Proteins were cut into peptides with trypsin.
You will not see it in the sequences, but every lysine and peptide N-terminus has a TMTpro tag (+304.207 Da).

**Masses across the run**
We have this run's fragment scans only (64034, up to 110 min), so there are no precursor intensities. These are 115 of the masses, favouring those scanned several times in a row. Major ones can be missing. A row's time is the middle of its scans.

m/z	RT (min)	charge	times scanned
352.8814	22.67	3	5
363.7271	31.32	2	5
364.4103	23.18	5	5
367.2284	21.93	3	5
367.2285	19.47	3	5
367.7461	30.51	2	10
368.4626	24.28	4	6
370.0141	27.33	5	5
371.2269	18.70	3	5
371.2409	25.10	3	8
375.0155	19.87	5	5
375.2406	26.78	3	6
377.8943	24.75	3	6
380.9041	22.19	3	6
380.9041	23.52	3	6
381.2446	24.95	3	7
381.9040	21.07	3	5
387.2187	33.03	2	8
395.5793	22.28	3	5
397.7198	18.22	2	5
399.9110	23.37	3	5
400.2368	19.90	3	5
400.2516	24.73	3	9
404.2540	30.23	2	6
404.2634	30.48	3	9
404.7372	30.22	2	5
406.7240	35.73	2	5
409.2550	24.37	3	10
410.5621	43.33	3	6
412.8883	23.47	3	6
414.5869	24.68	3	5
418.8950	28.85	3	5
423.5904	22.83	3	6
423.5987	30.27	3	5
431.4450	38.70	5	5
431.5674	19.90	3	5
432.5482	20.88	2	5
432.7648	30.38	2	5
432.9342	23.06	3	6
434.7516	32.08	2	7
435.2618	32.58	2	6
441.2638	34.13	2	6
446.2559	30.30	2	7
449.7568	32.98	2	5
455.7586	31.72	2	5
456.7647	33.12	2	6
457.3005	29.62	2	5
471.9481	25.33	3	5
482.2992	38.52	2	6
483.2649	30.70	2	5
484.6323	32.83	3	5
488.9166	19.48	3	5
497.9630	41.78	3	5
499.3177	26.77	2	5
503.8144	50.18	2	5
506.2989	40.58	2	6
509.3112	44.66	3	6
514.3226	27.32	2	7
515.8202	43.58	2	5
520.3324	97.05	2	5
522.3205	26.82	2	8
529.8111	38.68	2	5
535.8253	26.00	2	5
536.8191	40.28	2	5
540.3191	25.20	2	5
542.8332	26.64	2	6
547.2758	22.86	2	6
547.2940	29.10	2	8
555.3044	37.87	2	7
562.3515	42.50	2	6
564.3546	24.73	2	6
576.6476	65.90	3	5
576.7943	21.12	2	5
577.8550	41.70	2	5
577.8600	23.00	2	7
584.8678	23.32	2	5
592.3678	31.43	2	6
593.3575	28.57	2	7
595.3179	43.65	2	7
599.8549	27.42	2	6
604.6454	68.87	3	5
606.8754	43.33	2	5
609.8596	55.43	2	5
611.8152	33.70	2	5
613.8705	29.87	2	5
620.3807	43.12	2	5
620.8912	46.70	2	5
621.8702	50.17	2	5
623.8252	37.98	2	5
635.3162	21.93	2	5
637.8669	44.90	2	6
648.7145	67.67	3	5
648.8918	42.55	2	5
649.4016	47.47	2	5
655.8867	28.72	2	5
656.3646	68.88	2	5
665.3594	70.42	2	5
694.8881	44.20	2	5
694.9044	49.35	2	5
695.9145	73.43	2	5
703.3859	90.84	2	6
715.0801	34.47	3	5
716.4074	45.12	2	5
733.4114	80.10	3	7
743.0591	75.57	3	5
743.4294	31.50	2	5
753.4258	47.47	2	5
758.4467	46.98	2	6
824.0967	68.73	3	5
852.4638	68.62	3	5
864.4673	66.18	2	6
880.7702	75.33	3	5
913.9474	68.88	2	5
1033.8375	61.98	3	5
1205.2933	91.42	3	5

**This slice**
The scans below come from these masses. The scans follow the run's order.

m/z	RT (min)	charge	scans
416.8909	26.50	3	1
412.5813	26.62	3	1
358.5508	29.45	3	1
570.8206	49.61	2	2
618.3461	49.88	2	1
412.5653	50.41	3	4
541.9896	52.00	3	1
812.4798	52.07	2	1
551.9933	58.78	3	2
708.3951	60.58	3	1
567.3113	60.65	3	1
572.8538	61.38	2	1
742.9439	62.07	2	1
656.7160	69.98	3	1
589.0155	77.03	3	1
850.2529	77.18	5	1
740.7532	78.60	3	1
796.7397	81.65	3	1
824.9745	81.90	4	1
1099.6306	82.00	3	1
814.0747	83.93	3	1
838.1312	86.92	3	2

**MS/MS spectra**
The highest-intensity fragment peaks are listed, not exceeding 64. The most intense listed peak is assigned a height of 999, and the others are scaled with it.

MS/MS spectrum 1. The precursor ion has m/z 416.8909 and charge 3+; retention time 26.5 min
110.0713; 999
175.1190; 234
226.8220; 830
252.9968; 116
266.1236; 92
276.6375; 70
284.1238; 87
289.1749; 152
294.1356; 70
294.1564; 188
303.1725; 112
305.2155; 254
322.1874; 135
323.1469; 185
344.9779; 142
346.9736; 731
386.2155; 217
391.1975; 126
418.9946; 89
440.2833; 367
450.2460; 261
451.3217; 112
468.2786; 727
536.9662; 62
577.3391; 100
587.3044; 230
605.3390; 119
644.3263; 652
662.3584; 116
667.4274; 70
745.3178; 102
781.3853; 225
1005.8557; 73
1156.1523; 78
Marked peaks:
175.12 → y1
322.19 → y2
450.25 → y3
587.30 → y4
294.16 → y4^2
644.33 → y5
781.39 → y6
391.20 → y6^2
468.28 → b1
605.34 → b2
303.17 → b2^2
662.36 → b3
440.28 → a1
577.34 → a2
266.12 → HQ internal
323.15 → GHQ internal
110.07 → H immonium
305.22 → tag ion
Putative peptide: YHGHQFR, very strong

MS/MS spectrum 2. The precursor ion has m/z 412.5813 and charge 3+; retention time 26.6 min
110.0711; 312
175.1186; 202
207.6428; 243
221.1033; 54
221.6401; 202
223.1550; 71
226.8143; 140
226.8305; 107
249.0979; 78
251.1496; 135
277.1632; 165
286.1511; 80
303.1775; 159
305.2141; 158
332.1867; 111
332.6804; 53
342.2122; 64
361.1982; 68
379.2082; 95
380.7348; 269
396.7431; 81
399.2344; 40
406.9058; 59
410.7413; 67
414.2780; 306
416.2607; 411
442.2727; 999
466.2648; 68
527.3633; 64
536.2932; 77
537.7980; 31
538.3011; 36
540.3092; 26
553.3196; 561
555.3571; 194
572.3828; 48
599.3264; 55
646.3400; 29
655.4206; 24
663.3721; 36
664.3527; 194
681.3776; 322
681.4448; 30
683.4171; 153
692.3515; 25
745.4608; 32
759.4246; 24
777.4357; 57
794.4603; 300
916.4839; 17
Marked peaks:
175.12 → y1
303.18 → y2
416.26 → y3
553.32 → y4
277.16 → y4^2
681.38 → y5
794.46 → y6
442.27 → b1
221.64 → b1^2
555.36 → b2
683.42 → b3
342.21 → b3^2
410.74 → b4^2
286.15 → y2-NH3
399.23 → y3-NH3
536.29 → y4-NH3
664.35 → y5-NH3
332.68 → y5-NH3^2
777.44 → y6-NH3
414.28 → a1
527.36 → a2
655.42 → a3
406.91 → precursor-NH3^3
223.16 → HL-CO internal
251.15 → HL internal
379.21 → LQH internal
110.07 → H immonium
305.21 → tag ion
Putative peptide: HLQHLQR, very strong

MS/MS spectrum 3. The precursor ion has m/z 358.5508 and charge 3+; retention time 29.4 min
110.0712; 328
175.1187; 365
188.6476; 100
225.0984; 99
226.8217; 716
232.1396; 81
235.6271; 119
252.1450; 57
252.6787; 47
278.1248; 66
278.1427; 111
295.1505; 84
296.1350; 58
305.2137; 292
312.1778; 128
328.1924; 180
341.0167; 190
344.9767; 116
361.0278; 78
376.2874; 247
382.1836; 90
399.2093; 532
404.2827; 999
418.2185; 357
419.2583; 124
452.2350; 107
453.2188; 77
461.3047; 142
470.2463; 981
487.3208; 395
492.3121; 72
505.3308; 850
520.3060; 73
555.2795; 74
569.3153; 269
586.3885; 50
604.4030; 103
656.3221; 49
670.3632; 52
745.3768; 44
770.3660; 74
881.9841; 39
Marked peaks:
175.12 → y1
312.18 → y2
399.21 → y3
470.25 → y4
235.63 → y4^2
569.32 → y5
670.36 → y6
404.28 → b1
505.33 → b2
604.40 → b3
295.15 → y2-NH3
382.18 → y3-NH3
452.24 → y4-H2O
453.22 → y4-NH3
487.32 → b2-H2O
586.39 → b3-H2O
376.29 → a1
225.10 → SH internal
278.12 → ASH-H2O internal
296.14 → ASH internal
110.07 → H immonium
305.21 → tag ion
Putative peptide: VTVASHR, very strong
Probable co-eluting peptide: GGTHWGR, charge 3, m/z 358.86; its peaks: y2 232.14, y3 418.22, b2 419.26, b3 520.31, y4 555.28, y5 656.32

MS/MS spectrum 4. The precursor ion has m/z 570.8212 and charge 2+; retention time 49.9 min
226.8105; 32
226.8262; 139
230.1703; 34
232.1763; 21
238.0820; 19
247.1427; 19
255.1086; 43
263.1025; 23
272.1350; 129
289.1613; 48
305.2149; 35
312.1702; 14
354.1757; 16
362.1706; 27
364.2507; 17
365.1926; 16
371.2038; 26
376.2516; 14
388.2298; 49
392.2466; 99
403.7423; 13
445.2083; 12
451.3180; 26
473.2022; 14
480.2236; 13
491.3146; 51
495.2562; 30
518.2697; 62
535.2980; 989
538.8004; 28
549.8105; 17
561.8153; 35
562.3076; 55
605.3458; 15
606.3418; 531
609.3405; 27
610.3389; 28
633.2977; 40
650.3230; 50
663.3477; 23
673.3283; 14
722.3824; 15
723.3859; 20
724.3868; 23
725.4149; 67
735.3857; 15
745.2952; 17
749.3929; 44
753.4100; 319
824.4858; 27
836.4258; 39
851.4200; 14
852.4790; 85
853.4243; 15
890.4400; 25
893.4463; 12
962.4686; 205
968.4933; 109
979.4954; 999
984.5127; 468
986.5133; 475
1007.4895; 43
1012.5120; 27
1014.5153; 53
Marked peaks:
289.16 → y2
388.23 → y3
535.30 → y4
650.32 → y5
749.39 → y6
392.25 → b1
491.31 → b2
606.34 → b3
753.41 → b4
852.48 → b5
272.14 → y2-NH3
371.20 → y3-NH3
518.27 → y4-NH3
633.30 → y5-NH3
364.25 → a1
725.41 → a4
824.49 → a5
561.82 → precursor-H2O^2
562.31 → precursor-NH3^2
247.14 → FV internal
263.10 → DF internal
362.17 → VDF internal
305.21 → tag ion
Putative peptide: SVDFVNR, very strong

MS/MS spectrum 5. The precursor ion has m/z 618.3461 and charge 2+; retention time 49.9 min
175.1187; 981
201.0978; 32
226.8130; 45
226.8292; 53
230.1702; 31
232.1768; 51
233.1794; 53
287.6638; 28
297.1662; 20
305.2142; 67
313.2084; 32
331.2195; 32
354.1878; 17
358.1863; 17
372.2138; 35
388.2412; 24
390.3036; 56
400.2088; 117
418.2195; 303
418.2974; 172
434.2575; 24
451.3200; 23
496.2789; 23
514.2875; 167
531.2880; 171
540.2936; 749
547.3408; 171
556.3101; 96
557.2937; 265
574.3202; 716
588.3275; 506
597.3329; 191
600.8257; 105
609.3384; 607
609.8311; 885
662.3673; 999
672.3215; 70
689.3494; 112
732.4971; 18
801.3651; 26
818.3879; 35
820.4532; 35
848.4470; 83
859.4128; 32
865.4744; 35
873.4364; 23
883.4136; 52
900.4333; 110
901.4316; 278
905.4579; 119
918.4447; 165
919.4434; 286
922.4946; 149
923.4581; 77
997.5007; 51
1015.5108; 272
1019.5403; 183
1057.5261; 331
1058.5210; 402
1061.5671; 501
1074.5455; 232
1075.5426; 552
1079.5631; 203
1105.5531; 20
Marked peaks:
175.12 → y1
331.22 → y2
388.24 → y3
574.32 → y4
287.66 → y4^2
689.35 → y5
818.39 → y6
418.30 → b1
547.34 → b2
662.37 → b3
848.45 → b4
1061.57 → b6
531.29 → b6^2
313.21 → y2-H2O
556.31 → y4-H2O
557.29 → y4-NH3
672.32 → y5-NH3
801.37 → y6-NH3
390.30 → a1
820.45 → a4
609.34 → precursor-H2O^2
609.83 → precursor-NH3^2
400.21 → WGR internal
305.21 → tag ion
Putative peptide: LEDWGRR, very strong

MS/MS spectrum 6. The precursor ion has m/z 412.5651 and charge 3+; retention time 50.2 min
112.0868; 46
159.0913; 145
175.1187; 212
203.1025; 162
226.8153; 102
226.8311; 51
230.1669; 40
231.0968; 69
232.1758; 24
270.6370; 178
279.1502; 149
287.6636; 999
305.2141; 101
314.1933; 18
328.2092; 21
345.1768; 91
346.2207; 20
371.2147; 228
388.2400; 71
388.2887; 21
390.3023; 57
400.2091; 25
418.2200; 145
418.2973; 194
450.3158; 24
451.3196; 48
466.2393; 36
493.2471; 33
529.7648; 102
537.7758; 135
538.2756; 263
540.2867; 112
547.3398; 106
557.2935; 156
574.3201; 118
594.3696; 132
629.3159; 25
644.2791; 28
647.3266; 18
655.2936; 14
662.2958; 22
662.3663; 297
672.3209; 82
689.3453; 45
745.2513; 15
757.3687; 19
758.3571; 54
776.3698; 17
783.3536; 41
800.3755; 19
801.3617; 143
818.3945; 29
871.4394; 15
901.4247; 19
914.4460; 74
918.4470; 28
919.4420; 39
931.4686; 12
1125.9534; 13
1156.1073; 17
The same neutral mass as scan 5, at another charge and at about the same time. The peaks in common include that scan's b2, b3, y1, y3, y4, y4^2, y5 and y6.
Marked peaks:
175.12 → y1
388.24 → y3
574.32 → y4
287.66 → y4^2
689.35 → y5
345.18 → y5^2
818.39 → y6
418.30 → b1
547.34 → b2
662.37 → b3
314.19 → y2-NH3
371.21 → y3-NH3
557.29 → y4-NH3
279.15 → y4-NH3^2
672.32 → y5-NH3
800.38 → y6-H2O
801.36 → y6-NH3
390.30 → a1
400.21 → WGR internal
112.09 → R-NH3 immonium
159.09 → W immonium
305.21 → tag ion
Putative peptide: LEDWGRR, very strong

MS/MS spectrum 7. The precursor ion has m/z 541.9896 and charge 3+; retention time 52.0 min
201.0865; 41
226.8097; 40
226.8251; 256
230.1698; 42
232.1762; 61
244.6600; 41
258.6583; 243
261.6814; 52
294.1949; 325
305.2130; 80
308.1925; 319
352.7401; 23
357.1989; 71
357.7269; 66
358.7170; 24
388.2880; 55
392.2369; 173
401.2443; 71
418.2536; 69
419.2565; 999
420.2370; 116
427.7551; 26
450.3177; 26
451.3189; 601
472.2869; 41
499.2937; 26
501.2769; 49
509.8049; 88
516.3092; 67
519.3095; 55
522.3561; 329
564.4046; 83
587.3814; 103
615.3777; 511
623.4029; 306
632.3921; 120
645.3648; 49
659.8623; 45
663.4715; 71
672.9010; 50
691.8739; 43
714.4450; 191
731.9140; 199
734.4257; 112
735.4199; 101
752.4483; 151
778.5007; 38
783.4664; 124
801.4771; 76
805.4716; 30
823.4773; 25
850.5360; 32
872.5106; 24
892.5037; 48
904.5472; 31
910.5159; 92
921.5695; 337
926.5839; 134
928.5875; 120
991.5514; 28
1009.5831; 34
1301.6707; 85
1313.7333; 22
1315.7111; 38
Marked peaks:
451.32 → y1
522.36 → y2
261.68 → y2^2
623.40 → y3
752.45 → y4
823.48 → y5
910.52 → y6
1009.58 → y7
419.26 → b1
516.31 → b2
615.38 → b3
714.45 → b4
801.48 → b5
872.51 → b6
735.42 → y4-NH3
805.47 → y5-H2O
892.50 → y6-H2O
783.47 → b5-H2O
587.38 → a3
201.09 → AE internal
305.21 → tag ion
Putative peptide: NPVVSAETAK, very strong

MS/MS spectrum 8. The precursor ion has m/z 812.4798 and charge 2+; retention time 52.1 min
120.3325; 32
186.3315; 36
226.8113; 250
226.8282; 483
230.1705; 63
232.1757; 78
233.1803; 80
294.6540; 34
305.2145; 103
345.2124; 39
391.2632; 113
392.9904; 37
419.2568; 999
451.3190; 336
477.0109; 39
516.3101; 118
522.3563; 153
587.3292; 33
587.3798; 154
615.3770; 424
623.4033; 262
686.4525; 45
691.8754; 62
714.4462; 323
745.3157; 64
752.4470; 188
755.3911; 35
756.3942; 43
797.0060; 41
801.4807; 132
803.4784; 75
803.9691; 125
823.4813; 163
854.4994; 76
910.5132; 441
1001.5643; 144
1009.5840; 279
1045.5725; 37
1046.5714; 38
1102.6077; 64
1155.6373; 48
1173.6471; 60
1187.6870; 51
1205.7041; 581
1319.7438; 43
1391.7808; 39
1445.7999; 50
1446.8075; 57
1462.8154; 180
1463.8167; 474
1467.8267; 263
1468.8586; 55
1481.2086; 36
The same neutral mass as scan 7, at another charge and at about the same time. Recurring here: scan 7's b5, y1, y2, y3, y4, y5, y6 and y7.
Marked peaks:
451.32 → y1
522.36 → y2
623.40 → y3
752.45 → y4
823.48 → y5
910.51 → y6
1009.58 → y7
1205.70 → y9
419.26 → b1
516.31 → b2
615.38 → b3
714.45 → b4
801.48 → b5
1001.56 → b7
1102.61 → b8
1173.65 → b9
1187.69 → y9-H2O
854.50 → b6-H2O
1155.64 → b9-H2O
391.26 → a1
587.38 → a3
686.45 → a4
803.48 → precursor-H2O^2
803.97 → precursor-NH3^2
305.21 → tag ion
Putative peptide: NPVVSAETAK, very strong

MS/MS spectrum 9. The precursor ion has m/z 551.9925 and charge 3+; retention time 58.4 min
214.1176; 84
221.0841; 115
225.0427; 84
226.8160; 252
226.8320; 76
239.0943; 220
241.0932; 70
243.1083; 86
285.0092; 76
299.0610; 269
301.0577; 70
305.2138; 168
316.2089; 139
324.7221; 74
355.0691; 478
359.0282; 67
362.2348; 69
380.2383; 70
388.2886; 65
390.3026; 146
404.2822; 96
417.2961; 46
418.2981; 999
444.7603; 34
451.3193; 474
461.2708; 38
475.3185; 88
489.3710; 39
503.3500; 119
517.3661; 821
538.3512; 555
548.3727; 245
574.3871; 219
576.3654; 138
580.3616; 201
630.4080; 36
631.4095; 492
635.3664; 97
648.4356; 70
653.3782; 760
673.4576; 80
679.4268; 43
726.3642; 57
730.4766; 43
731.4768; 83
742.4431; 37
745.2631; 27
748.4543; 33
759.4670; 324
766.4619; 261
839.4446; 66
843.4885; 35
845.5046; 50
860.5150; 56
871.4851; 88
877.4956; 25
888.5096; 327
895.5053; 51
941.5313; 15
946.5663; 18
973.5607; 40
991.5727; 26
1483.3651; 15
Marked peaks:
451.32 → y1
538.35 → y2
653.38 → y3
766.46 → y4
895.51 → y5
418.30 → b1
517.37 → b2
631.41 → b3
759.47 → b4
888.51 → b5
635.37 → y3-H2O
748.45 → y4-H2O
877.50 → y5-H2O
742.44 → b4-NH3
871.49 → b5-NH3
390.30 → a1
489.37 → a2
731.48 → a4
860.52 → a5
214.12 → VN internal
243.11 → NQ internal
305.21 → tag ion
Putative peptide: LVNQEIDSK, very strong
Probable co-eluting peptide: VVAVGDQVEK, charge 3, m/z 551.33; its peaks: b2 503.35, b3 574.39, y2 580.36, b4 673.46, y3 679.43, b5 730.48, b6 845.50, b7 973.56

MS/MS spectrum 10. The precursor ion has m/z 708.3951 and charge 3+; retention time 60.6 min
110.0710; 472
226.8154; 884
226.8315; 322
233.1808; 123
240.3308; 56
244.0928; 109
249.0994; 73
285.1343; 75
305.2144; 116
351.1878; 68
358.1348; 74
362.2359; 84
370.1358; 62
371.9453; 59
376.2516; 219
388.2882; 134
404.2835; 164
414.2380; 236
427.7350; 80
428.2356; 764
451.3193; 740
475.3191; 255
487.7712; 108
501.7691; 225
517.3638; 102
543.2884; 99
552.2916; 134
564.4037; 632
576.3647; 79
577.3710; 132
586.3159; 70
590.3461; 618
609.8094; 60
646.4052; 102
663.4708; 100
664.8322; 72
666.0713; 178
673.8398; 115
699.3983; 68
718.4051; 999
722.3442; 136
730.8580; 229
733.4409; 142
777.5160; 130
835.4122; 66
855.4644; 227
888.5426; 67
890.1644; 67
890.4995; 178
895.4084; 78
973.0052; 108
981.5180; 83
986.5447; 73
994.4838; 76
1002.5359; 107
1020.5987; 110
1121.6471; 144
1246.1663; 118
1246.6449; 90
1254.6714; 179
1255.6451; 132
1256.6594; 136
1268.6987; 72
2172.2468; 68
Marked peaks:
451.32 → y1
564.40 → y2
663.47 → y3
777.52 → y4
1020.60 → y6
1121.65 → y7
362.24 → b1
475.32 → b2
590.35 → b3
718.41 → b4
855.46 → b5
428.24 → b5^2
1002.54 → b6
501.77 → b6^2
552.29 → b7^2
673.84 → b9^2
730.86 → b10^2
888.54 → y5-H2O
543.29 → b7-H2O^2
664.83 → b9-H2O^2
722.34 → b10-NH3^2
244.09 → DQ internal
285.13 → HF internal
358.13 → NEN internal
110.07 → H immonium
305.21 → tag ion
Putative peptide: GIDQHFTNENVLK, very strong

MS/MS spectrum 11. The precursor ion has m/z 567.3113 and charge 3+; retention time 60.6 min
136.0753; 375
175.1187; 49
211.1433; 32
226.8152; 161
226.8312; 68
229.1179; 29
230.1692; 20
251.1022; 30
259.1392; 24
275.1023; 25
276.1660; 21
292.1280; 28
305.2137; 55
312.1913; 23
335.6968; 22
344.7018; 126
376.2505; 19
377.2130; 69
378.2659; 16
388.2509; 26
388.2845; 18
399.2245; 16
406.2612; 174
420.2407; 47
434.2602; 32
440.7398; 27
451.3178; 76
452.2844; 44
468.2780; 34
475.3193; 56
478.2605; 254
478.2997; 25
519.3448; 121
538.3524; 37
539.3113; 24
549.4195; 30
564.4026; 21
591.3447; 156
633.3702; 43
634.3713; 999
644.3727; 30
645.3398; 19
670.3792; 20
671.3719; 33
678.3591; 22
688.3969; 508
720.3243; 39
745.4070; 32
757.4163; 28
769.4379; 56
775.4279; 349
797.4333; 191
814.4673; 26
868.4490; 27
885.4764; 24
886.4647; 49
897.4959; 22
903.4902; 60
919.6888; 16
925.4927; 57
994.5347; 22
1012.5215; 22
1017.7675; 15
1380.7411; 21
Marked peaks:
175.12 → y1
276.17 → y2
377.21 → y3
478.26 → y4
591.34 → y5
688.40 → y6
344.70 → y6^2
775.43 → y7
903.49 → y8
406.26 → b1
519.34 → b2
634.37 → b3
797.43 → b4
925.49 → b5
1012.52 → b6
259.14 → y2-NH3
671.37 → y6-NH3
335.70 → y6-H2O^2
757.42 → y7-H2O
885.48 → y8-H2O
886.46 → y8-NH3
378.27 → a1
769.44 → a4
897.50 → a5
211.14 → PL internal
229.12 → LD internal
292.13 → YQ internal
312.19 → PLT internal
399.22 → SPLT internal
136.08 → Y immonium
305.21 → tag ion
Putative peptide: TLDYQSPLTTTR, very strong

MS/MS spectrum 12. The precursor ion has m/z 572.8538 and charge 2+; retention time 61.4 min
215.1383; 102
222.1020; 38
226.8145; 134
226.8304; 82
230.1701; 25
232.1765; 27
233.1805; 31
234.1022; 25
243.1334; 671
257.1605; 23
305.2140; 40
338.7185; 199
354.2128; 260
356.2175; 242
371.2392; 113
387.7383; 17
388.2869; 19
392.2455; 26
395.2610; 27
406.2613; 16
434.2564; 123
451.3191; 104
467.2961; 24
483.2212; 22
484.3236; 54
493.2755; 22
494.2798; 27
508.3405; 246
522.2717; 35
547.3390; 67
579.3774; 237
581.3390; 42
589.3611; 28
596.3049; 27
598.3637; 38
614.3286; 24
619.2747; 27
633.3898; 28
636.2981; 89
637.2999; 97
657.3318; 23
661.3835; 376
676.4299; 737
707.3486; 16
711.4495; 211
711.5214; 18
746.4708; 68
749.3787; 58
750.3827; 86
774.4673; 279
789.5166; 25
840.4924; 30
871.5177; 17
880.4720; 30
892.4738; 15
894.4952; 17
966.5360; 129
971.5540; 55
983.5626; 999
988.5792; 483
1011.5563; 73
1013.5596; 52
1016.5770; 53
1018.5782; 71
Marked peaks:
371.24 → y3
484.32 → y4
598.36 → y5
711.45 → y6
434.26 → b1
547.34 → b2
661.38 → b3
774.47 → b4
871.52 → b5
257.16 → y2-NH3
354.21 → y3-NH3
467.30 → y4-NH3
581.34 → y5-NH3
406.26 → a1
633.39 → a3
746.47 → a4
305.21 → tag ion
Putative peptide: ELNLPVR, very strong

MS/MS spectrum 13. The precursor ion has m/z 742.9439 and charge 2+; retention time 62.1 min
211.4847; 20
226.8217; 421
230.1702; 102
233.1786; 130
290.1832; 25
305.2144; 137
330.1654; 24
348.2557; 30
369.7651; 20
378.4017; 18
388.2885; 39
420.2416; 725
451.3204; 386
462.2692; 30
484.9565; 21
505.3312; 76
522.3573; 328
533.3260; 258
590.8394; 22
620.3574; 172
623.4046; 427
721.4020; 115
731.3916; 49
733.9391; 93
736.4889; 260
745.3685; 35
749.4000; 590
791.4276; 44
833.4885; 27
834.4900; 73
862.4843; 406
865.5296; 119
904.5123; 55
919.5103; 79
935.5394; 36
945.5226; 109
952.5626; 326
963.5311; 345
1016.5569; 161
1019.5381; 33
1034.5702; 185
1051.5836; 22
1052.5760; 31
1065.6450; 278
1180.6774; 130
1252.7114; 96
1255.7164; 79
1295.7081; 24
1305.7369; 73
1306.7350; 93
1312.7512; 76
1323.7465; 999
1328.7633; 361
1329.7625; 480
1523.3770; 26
Marked peaks:
451.32 → y1
522.36 → y2
623.40 → y3
736.49 → y4
865.53 → y5
952.56 → y6
1065.65 → y7
420.24 → b1
533.33 → b2
620.36 → b3
749.40 → b4
862.48 → b5
963.53 → b6
1034.57 → b7
935.54 → y6-NH3
731.39 → b4-H2O
945.52 → b6-H2O
1016.56 → b7-H2O
505.33 → a2
721.40 → a4
834.49 → a5
733.94 → precursor-H2O^2
330.17 → ISE internal
305.21 → tag ion
Putative peptide: DISELTAK, very strong

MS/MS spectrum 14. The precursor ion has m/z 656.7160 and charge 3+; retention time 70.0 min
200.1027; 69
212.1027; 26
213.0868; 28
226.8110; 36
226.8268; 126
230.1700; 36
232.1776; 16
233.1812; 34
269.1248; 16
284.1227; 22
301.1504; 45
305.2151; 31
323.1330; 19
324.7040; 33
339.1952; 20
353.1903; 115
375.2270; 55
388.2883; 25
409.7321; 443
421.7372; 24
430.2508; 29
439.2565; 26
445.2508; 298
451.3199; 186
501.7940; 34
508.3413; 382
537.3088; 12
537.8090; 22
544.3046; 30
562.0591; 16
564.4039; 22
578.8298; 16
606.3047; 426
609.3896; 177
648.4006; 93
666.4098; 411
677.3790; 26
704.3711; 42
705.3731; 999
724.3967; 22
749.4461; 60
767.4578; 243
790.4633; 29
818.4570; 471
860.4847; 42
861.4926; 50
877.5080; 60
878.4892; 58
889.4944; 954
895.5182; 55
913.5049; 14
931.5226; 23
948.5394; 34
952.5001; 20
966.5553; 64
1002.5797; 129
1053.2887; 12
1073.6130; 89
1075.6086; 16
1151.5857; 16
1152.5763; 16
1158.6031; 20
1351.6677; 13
Marked peaks:
451.32 → y1
508.34 → y2
609.39 → y3
666.41 → y4
767.46 → y5
895.52 → y6
966.56 → y7
606.30 → b3
705.37 → b4
818.46 → b5
889.49 → b6
1002.58 → b7
1073.61 → b8
648.40 → y4-H2O
324.70 → y4-H2O^2
749.45 → y5-H2O
375.23 → y5-H2O^2
877.51 → y6-H2O
878.49 → y6-NH3
439.26 → y6-H2O^2
948.54 → y7-H2O
677.38 → a4
790.46 → a5
200.10 → AQ internal
301.15 → AQT internal
305.22 → tag ion
Putative peptide: GEDVLAIAQTGTGK, very strong

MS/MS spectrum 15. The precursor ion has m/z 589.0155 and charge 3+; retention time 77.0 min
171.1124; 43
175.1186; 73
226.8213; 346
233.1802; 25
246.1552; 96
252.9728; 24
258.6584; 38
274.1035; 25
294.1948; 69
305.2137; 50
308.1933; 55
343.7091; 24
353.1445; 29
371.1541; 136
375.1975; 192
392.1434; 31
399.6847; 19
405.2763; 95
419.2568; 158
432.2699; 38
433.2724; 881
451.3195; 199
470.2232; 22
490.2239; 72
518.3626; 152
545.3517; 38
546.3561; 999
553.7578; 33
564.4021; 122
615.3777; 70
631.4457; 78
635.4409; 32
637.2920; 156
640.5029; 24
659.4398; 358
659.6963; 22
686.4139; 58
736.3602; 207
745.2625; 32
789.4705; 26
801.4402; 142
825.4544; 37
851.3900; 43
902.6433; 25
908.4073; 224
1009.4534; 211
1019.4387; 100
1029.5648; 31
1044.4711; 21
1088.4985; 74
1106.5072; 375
Marked peaks:
451.32 → y1
564.40 → y2
635.44 → y3
419.26 → b1
615.38 → b3
686.41 → b4
801.44 → b5
305.21 → tag ion
Putative peptide: NPVADLDTALK, strong
Probable co-eluting peptide: QLLPTGDVFDEAR, charge 3, m/z 588.99; its peaks: y1 175.12, y2 246.16, y3 375.20, y4 490.22, b2 546.36, y5 637.29, b3 659.44, y6 736.36, y7 851.39, y8 908.41, y9 1009.45, y10 1106.51

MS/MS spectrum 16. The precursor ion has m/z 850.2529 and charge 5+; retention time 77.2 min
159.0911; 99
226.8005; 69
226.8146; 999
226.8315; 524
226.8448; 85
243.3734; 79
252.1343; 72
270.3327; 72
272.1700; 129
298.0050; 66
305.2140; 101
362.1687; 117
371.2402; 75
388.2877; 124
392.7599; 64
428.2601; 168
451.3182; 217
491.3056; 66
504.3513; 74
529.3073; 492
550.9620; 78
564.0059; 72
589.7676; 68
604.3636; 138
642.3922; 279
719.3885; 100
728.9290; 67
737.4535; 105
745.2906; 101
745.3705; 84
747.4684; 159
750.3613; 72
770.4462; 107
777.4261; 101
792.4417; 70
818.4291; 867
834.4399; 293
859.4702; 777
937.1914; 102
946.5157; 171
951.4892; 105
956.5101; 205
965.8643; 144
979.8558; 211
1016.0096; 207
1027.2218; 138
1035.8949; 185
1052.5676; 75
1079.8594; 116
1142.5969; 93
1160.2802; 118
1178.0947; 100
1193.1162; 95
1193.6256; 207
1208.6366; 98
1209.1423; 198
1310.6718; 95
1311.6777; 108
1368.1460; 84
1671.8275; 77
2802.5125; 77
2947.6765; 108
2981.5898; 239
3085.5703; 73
Marked peaks:
272.17 → y2
371.24 → y3
428.26 → y4
529.31 → y5
642.39 → y6
770.45 → y7
956.51 → y9
1142.60 → y10
1310.67 → y12
1671.83 → y15
1052.57 → y16^2
1209.14 → y19^2
604.36 → b3
719.39 → b4
834.44 → b10^2
951.49 → b12^2
1016.01 → b13^2
859.47 → b15^3
979.86 → b18^3
1035.89 → b20^3
362.17 → PYT internal
159.09 → W immonium
305.21 → tag ion
1311.68 → y12 13C
Putative peptide: GLEDENSAKDYAEIKPYTPAWGEQITGVPR, very strong

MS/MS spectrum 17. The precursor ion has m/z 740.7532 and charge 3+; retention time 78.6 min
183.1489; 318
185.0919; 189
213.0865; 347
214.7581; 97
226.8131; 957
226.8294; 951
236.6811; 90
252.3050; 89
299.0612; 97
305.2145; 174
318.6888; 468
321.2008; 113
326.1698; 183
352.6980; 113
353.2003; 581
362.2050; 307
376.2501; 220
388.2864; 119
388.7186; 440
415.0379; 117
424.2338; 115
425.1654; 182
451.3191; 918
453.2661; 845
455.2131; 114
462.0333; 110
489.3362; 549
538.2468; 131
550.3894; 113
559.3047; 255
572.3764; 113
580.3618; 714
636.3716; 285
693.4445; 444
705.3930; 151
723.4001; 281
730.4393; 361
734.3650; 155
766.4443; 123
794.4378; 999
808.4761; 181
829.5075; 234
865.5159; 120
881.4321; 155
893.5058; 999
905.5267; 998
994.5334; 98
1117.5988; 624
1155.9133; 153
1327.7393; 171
Marked peaks:
451.32 → y1
580.36 → y2
693.44 → y3
808.48 → y4
905.53 → y5
453.27 → y5^2
1117.60 → y7
559.30 → y7^2
1327.74 → y9
376.25 → b1
489.34 → b2
636.37 → b3
723.40 → b4
794.44 → b5
893.51 → b6
705.39 → b4-H2O
730.44 → b5-CH4SO
829.51 → b6-CH4SO
766.44 → a5
865.52 → a6
185.09 → PD-CO internal
213.09 → PD internal
326.17 → IPD internal
425.17 → PDPD internal
455.21 → PDLE internal
538.25 → PDPDL internal
305.21 → tag ion
Putative peptide: ALM[Oxidation]SAVPIPDPDLEK, very strong

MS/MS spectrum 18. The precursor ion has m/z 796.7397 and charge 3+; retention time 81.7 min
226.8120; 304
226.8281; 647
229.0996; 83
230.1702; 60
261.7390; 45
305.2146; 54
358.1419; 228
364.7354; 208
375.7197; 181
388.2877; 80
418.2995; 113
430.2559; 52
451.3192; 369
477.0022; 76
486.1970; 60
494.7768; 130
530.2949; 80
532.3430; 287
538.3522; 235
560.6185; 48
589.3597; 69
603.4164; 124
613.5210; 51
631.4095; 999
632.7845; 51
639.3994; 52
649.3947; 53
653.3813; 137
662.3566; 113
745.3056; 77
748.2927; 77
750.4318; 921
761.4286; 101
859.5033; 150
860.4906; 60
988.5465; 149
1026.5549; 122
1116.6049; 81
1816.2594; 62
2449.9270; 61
Marked peaks:
451.32 → y1
538.35 → y2
653.38 → y3
750.43 → y4
375.72 → y4^2
418.30 → b1
532.34 → b2
631.41 → b3
859.50 → b5
988.55 → b6
1116.60 → b8
603.42 → a3
229.10 → PM internal
358.14 → PME internal
305.21 → tag ion
Putative peptide: INVPMEAGFDMEPDSK, very strong

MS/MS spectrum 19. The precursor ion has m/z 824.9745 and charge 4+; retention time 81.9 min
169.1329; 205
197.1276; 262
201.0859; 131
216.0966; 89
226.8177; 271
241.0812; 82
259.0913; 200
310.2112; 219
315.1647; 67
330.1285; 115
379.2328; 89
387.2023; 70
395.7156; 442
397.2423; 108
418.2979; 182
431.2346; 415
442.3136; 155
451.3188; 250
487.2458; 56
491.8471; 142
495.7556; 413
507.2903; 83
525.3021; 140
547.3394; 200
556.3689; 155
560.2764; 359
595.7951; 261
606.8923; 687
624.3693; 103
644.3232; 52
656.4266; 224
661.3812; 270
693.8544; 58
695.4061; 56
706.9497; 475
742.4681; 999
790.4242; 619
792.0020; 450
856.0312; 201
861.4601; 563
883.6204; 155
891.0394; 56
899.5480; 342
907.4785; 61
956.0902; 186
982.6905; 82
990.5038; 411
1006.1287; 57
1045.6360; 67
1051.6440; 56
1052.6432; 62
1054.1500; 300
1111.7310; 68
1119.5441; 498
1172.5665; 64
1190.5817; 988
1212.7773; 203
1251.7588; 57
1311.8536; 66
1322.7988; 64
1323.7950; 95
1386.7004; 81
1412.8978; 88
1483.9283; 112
Marked peaks:
451.32 → y1
883.62 → y2
442.31 → y2^2
982.69 → y3
491.85 → y3^2
1111.73 → y4
556.37 → y4^2
1212.78 → y5
606.89 → y5^2
1311.85 → y6
656.43 → y6^2
1412.90 → y7
706.95 → y7^2
1483.93 → y8
742.47 → y8^2
792.00 → y9^2
856.03 → y10^2
899.55 → y11^2
956.09 → y12^2
1054.15 → y14^2
418.30 → b1
547.34 → b2
661.38 → b3
790.42 → b4
861.46 → b5
990.50 → b6
1119.54 → b7
1190.58 → b8
1386.70 → b10
891.04 → y11-NH3^2
1045.64 → y14-NH3^2
1172.57 → b8-H2O
169.13 → PV-CO internal
197.13 → PV internal
201.09 → EA internal
216.10 → SQ internal
241.08 → EE-H2O internal
259.09 → EE internal
310.21 → PVL internal
315.16 → SQV internal
330.13 → EAE internal
397.24 → PVLS internal
525.30 → PVLSQ internal
624.37 → PVLSQV internal
Putative peptide: IENEAEEAPVLSQVATVTEVKK, very strong

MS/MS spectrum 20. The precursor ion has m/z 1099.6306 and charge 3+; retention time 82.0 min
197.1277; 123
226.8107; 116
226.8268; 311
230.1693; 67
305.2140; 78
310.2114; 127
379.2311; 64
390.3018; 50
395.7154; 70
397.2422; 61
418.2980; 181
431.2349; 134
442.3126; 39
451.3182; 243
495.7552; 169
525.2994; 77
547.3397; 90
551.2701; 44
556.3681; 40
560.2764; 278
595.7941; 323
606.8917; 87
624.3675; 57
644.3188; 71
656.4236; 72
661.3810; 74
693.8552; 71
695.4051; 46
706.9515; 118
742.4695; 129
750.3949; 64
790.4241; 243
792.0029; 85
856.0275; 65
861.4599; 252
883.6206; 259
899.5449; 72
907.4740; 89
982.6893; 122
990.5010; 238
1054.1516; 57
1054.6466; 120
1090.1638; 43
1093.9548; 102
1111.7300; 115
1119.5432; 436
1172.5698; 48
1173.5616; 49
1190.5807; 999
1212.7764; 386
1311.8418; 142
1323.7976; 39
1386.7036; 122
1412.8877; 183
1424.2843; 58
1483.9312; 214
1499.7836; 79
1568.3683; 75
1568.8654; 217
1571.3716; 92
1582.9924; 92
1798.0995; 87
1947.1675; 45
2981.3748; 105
Same neutral mass as scan 19, in a different charge state and at about the same time. Recurring here: that scan's y7, y7^2, y8, y8^2, y9^2, y10^2, y11^2 and y14^2.
Marked peaks:
451.32 → y1
883.62 → y2
442.31 → y2^2
982.69 → y3
1111.73 → y4
556.37 → y4^2
1212.78 → y5
606.89 → y5^2
1311.84 → y6
656.42 → y6^2
1412.89 → y7
706.95 → y7^2
1483.93 → y8
742.47 → y8^2
1582.99 → y9
792.00 → y9^2
856.03 → y10^2
1798.10 → y11
899.54 → y11^2
1054.15 → y14^2
418.30 → b1
547.34 → b2
661.38 → b3
790.42 → b4
861.46 → b5
990.50 → b6
1119.54 → b7
1190.58 → b8
1386.70 → b10
1499.78 → b11
1172.57 → b8-H2O
1173.56 → b8-NH3
390.30 → a1
1093.95 → precursor-NH3^3
197.13 → PV internal
310.21 → PVL internal
397.24 → PVLS internal
525.30 → PVLSQ internal
624.37 → PVLSQV internal
305.21 → tag ion
1054.65 → y14^2 13C
Putative peptide: IENEAEEAPVLSQVATVTEVKK, very strong

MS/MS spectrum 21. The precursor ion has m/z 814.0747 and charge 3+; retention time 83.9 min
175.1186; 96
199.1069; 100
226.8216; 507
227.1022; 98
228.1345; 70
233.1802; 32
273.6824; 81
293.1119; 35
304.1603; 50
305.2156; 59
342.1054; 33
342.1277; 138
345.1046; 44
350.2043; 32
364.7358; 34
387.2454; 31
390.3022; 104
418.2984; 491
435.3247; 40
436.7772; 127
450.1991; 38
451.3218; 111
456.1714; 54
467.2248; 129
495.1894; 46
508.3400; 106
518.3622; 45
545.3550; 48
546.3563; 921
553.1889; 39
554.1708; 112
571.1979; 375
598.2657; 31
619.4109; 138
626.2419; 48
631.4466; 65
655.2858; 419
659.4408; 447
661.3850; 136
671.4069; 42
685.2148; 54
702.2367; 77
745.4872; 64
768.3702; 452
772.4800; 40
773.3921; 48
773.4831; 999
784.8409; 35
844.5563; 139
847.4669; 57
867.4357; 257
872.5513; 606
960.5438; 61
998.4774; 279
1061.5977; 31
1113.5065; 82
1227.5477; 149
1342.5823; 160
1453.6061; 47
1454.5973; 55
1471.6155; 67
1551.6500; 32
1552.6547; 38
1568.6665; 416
Marked peaks:
175.12 → y1
304.16 → y2
467.22 → y3
598.27 → y4
655.29 → y5
768.37 → y6
867.44 → y7
998.48 → y8
1113.51 → y9
1227.55 → y10
1342.58 → y11
1471.62 → y12
1568.67 → y13
784.84 → y13^2
418.30 → b1
546.36 → b2
659.44 → b3
773.48 → b4
872.55 → b5
450.20 → y3-NH3
1453.61 → y12-H2O
1454.60 → y12-NH3
1551.65 → y13-NH3
390.30 → a1
518.36 → a2
631.45 → a3
745.49 → a4
844.56 → a5
199.11 → PE-CO internal
227.10 → PE internal
228.13 → IN internal
293.11 → YE internal
342.13 → PED internal
345.10 → DND internal
456.17 → PEDN internal
571.20 → PEDND internal
702.24 → PEDNDM internal
305.22 → tag ion
1552.65 → y13-NH3 13C
Putative peptide: IQINVPEDNDMVLGMYER, very strong

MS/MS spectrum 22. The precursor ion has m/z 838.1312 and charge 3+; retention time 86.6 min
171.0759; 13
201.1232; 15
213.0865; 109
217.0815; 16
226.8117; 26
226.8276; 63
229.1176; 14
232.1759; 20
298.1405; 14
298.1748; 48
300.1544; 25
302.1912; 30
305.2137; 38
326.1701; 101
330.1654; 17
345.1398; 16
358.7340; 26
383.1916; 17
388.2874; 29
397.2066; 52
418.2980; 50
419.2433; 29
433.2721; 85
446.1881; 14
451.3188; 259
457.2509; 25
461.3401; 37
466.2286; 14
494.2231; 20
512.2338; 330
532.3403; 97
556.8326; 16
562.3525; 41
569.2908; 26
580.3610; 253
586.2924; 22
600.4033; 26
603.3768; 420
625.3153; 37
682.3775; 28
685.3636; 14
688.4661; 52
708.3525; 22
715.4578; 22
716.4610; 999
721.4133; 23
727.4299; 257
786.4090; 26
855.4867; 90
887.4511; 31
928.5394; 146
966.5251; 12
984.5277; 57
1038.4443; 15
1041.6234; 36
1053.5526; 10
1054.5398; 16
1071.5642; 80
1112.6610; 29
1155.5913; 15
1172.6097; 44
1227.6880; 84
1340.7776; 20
Marked peaks:
451.32 → y1
580.36 → y2
727.43 → y3
855.49 → y4
984.53 → y5
1071.56 → y6
1172.61 → y7
433.27 → b1
532.34 → b2
603.38 → b3
716.46 → b4
928.54 → b6
1041.62 → b7
1112.66 → b8
1227.69 → b9
1340.78 → b10
562.35 → y2-H2O
966.53 → y5-H2O
1053.55 → y6-H2O
1054.54 → y6-NH3
1155.59 → y7-NH3
688.47 → a4
201.12 → DI-CO internal
213.09 → PD internal
217.08 → SE internal
229.12 → DI internal
300.15 → DIA internal
326.17 → IPD internal
330.17 → DLT internal
345.14 → SEQ internal
397.21 → AIPD internal
446.19 → TSEQ internal
512.23 → PDIAD internal
625.32 → PDIADL internal
305.21 → tag ion
Putative peptide: QVAIPDIADLTSEQFQ[Deamidated]K, very strong

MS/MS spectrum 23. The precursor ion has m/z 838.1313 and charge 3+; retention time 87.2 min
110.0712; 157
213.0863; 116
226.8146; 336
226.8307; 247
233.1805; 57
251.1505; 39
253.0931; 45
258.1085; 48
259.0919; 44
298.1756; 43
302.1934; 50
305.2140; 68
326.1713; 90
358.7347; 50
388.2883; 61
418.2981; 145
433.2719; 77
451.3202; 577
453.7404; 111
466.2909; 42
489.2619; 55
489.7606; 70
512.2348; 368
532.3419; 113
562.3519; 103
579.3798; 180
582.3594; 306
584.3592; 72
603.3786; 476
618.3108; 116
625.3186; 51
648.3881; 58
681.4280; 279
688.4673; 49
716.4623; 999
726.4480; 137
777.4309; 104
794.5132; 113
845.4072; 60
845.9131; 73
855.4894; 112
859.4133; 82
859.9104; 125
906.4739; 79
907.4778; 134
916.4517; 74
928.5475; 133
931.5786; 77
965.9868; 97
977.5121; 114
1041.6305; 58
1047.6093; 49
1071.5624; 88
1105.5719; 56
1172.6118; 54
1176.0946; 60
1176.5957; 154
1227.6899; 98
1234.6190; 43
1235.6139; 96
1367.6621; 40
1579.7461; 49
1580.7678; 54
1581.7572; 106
The same precursor as scan 22. A modification may sit on another residue here, which would move the fragments between the two sites. Recurring here: scan 22's b4, b6, b7, b9, y1, y4, y6 and y7.
Marked peaks:
451.32 → y1
579.38 → y2
726.45 → y3
855.49 → y4
1071.56 → y6
1172.61 → y7
433.27 → b1
532.34 → b2
603.38 → b3
716.46 → b4
928.55 → b6
1041.63 → b7
1227.69 → b9
562.35 → y2-NH3
688.47 → a4
326.17 → IPD internal
512.23 → PDIAD internal
625.32 → PDIADL internal
305.21 → tag ion
Putative peptide: QVAIPDIADLTSEQ[Deamidated]FQK, very strong

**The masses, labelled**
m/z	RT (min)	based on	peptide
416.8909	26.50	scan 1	YHGHQFR
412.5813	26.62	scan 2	HLQHLQR
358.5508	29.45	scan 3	VTVASHR
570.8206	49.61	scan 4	SVDFVNR
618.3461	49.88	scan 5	LEDWGRR
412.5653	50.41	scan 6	LEDWGRR
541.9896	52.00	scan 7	NPVVSAETAK
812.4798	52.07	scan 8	NPVVSAETAK
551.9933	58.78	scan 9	LVNQEIDSK
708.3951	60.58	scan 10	GIDQHFTNENVLK
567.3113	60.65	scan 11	TLDYQSPLTTTR
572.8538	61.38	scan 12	ELNLPVR
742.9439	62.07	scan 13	DISELTAK
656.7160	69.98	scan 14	GEDVLAIAQTGTGK
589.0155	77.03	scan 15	NPVADLDTALK
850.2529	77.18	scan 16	GLEDENSAKDYAEIKPYTPAWGEQITGVPR
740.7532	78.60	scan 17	ALM[Oxidation]SAVPIPDPDLEK
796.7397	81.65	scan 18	INVPMEAGFDMEPDSK
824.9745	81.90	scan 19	IENEAEEAPVLSQVATVTEVKK
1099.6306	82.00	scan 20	IENEAEEAPVLSQVATVTEVKK
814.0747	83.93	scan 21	IQINVPEDNDMVLGMYER
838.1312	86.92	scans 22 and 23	QVAIPDIADLTSEQFQ[Deamidated]K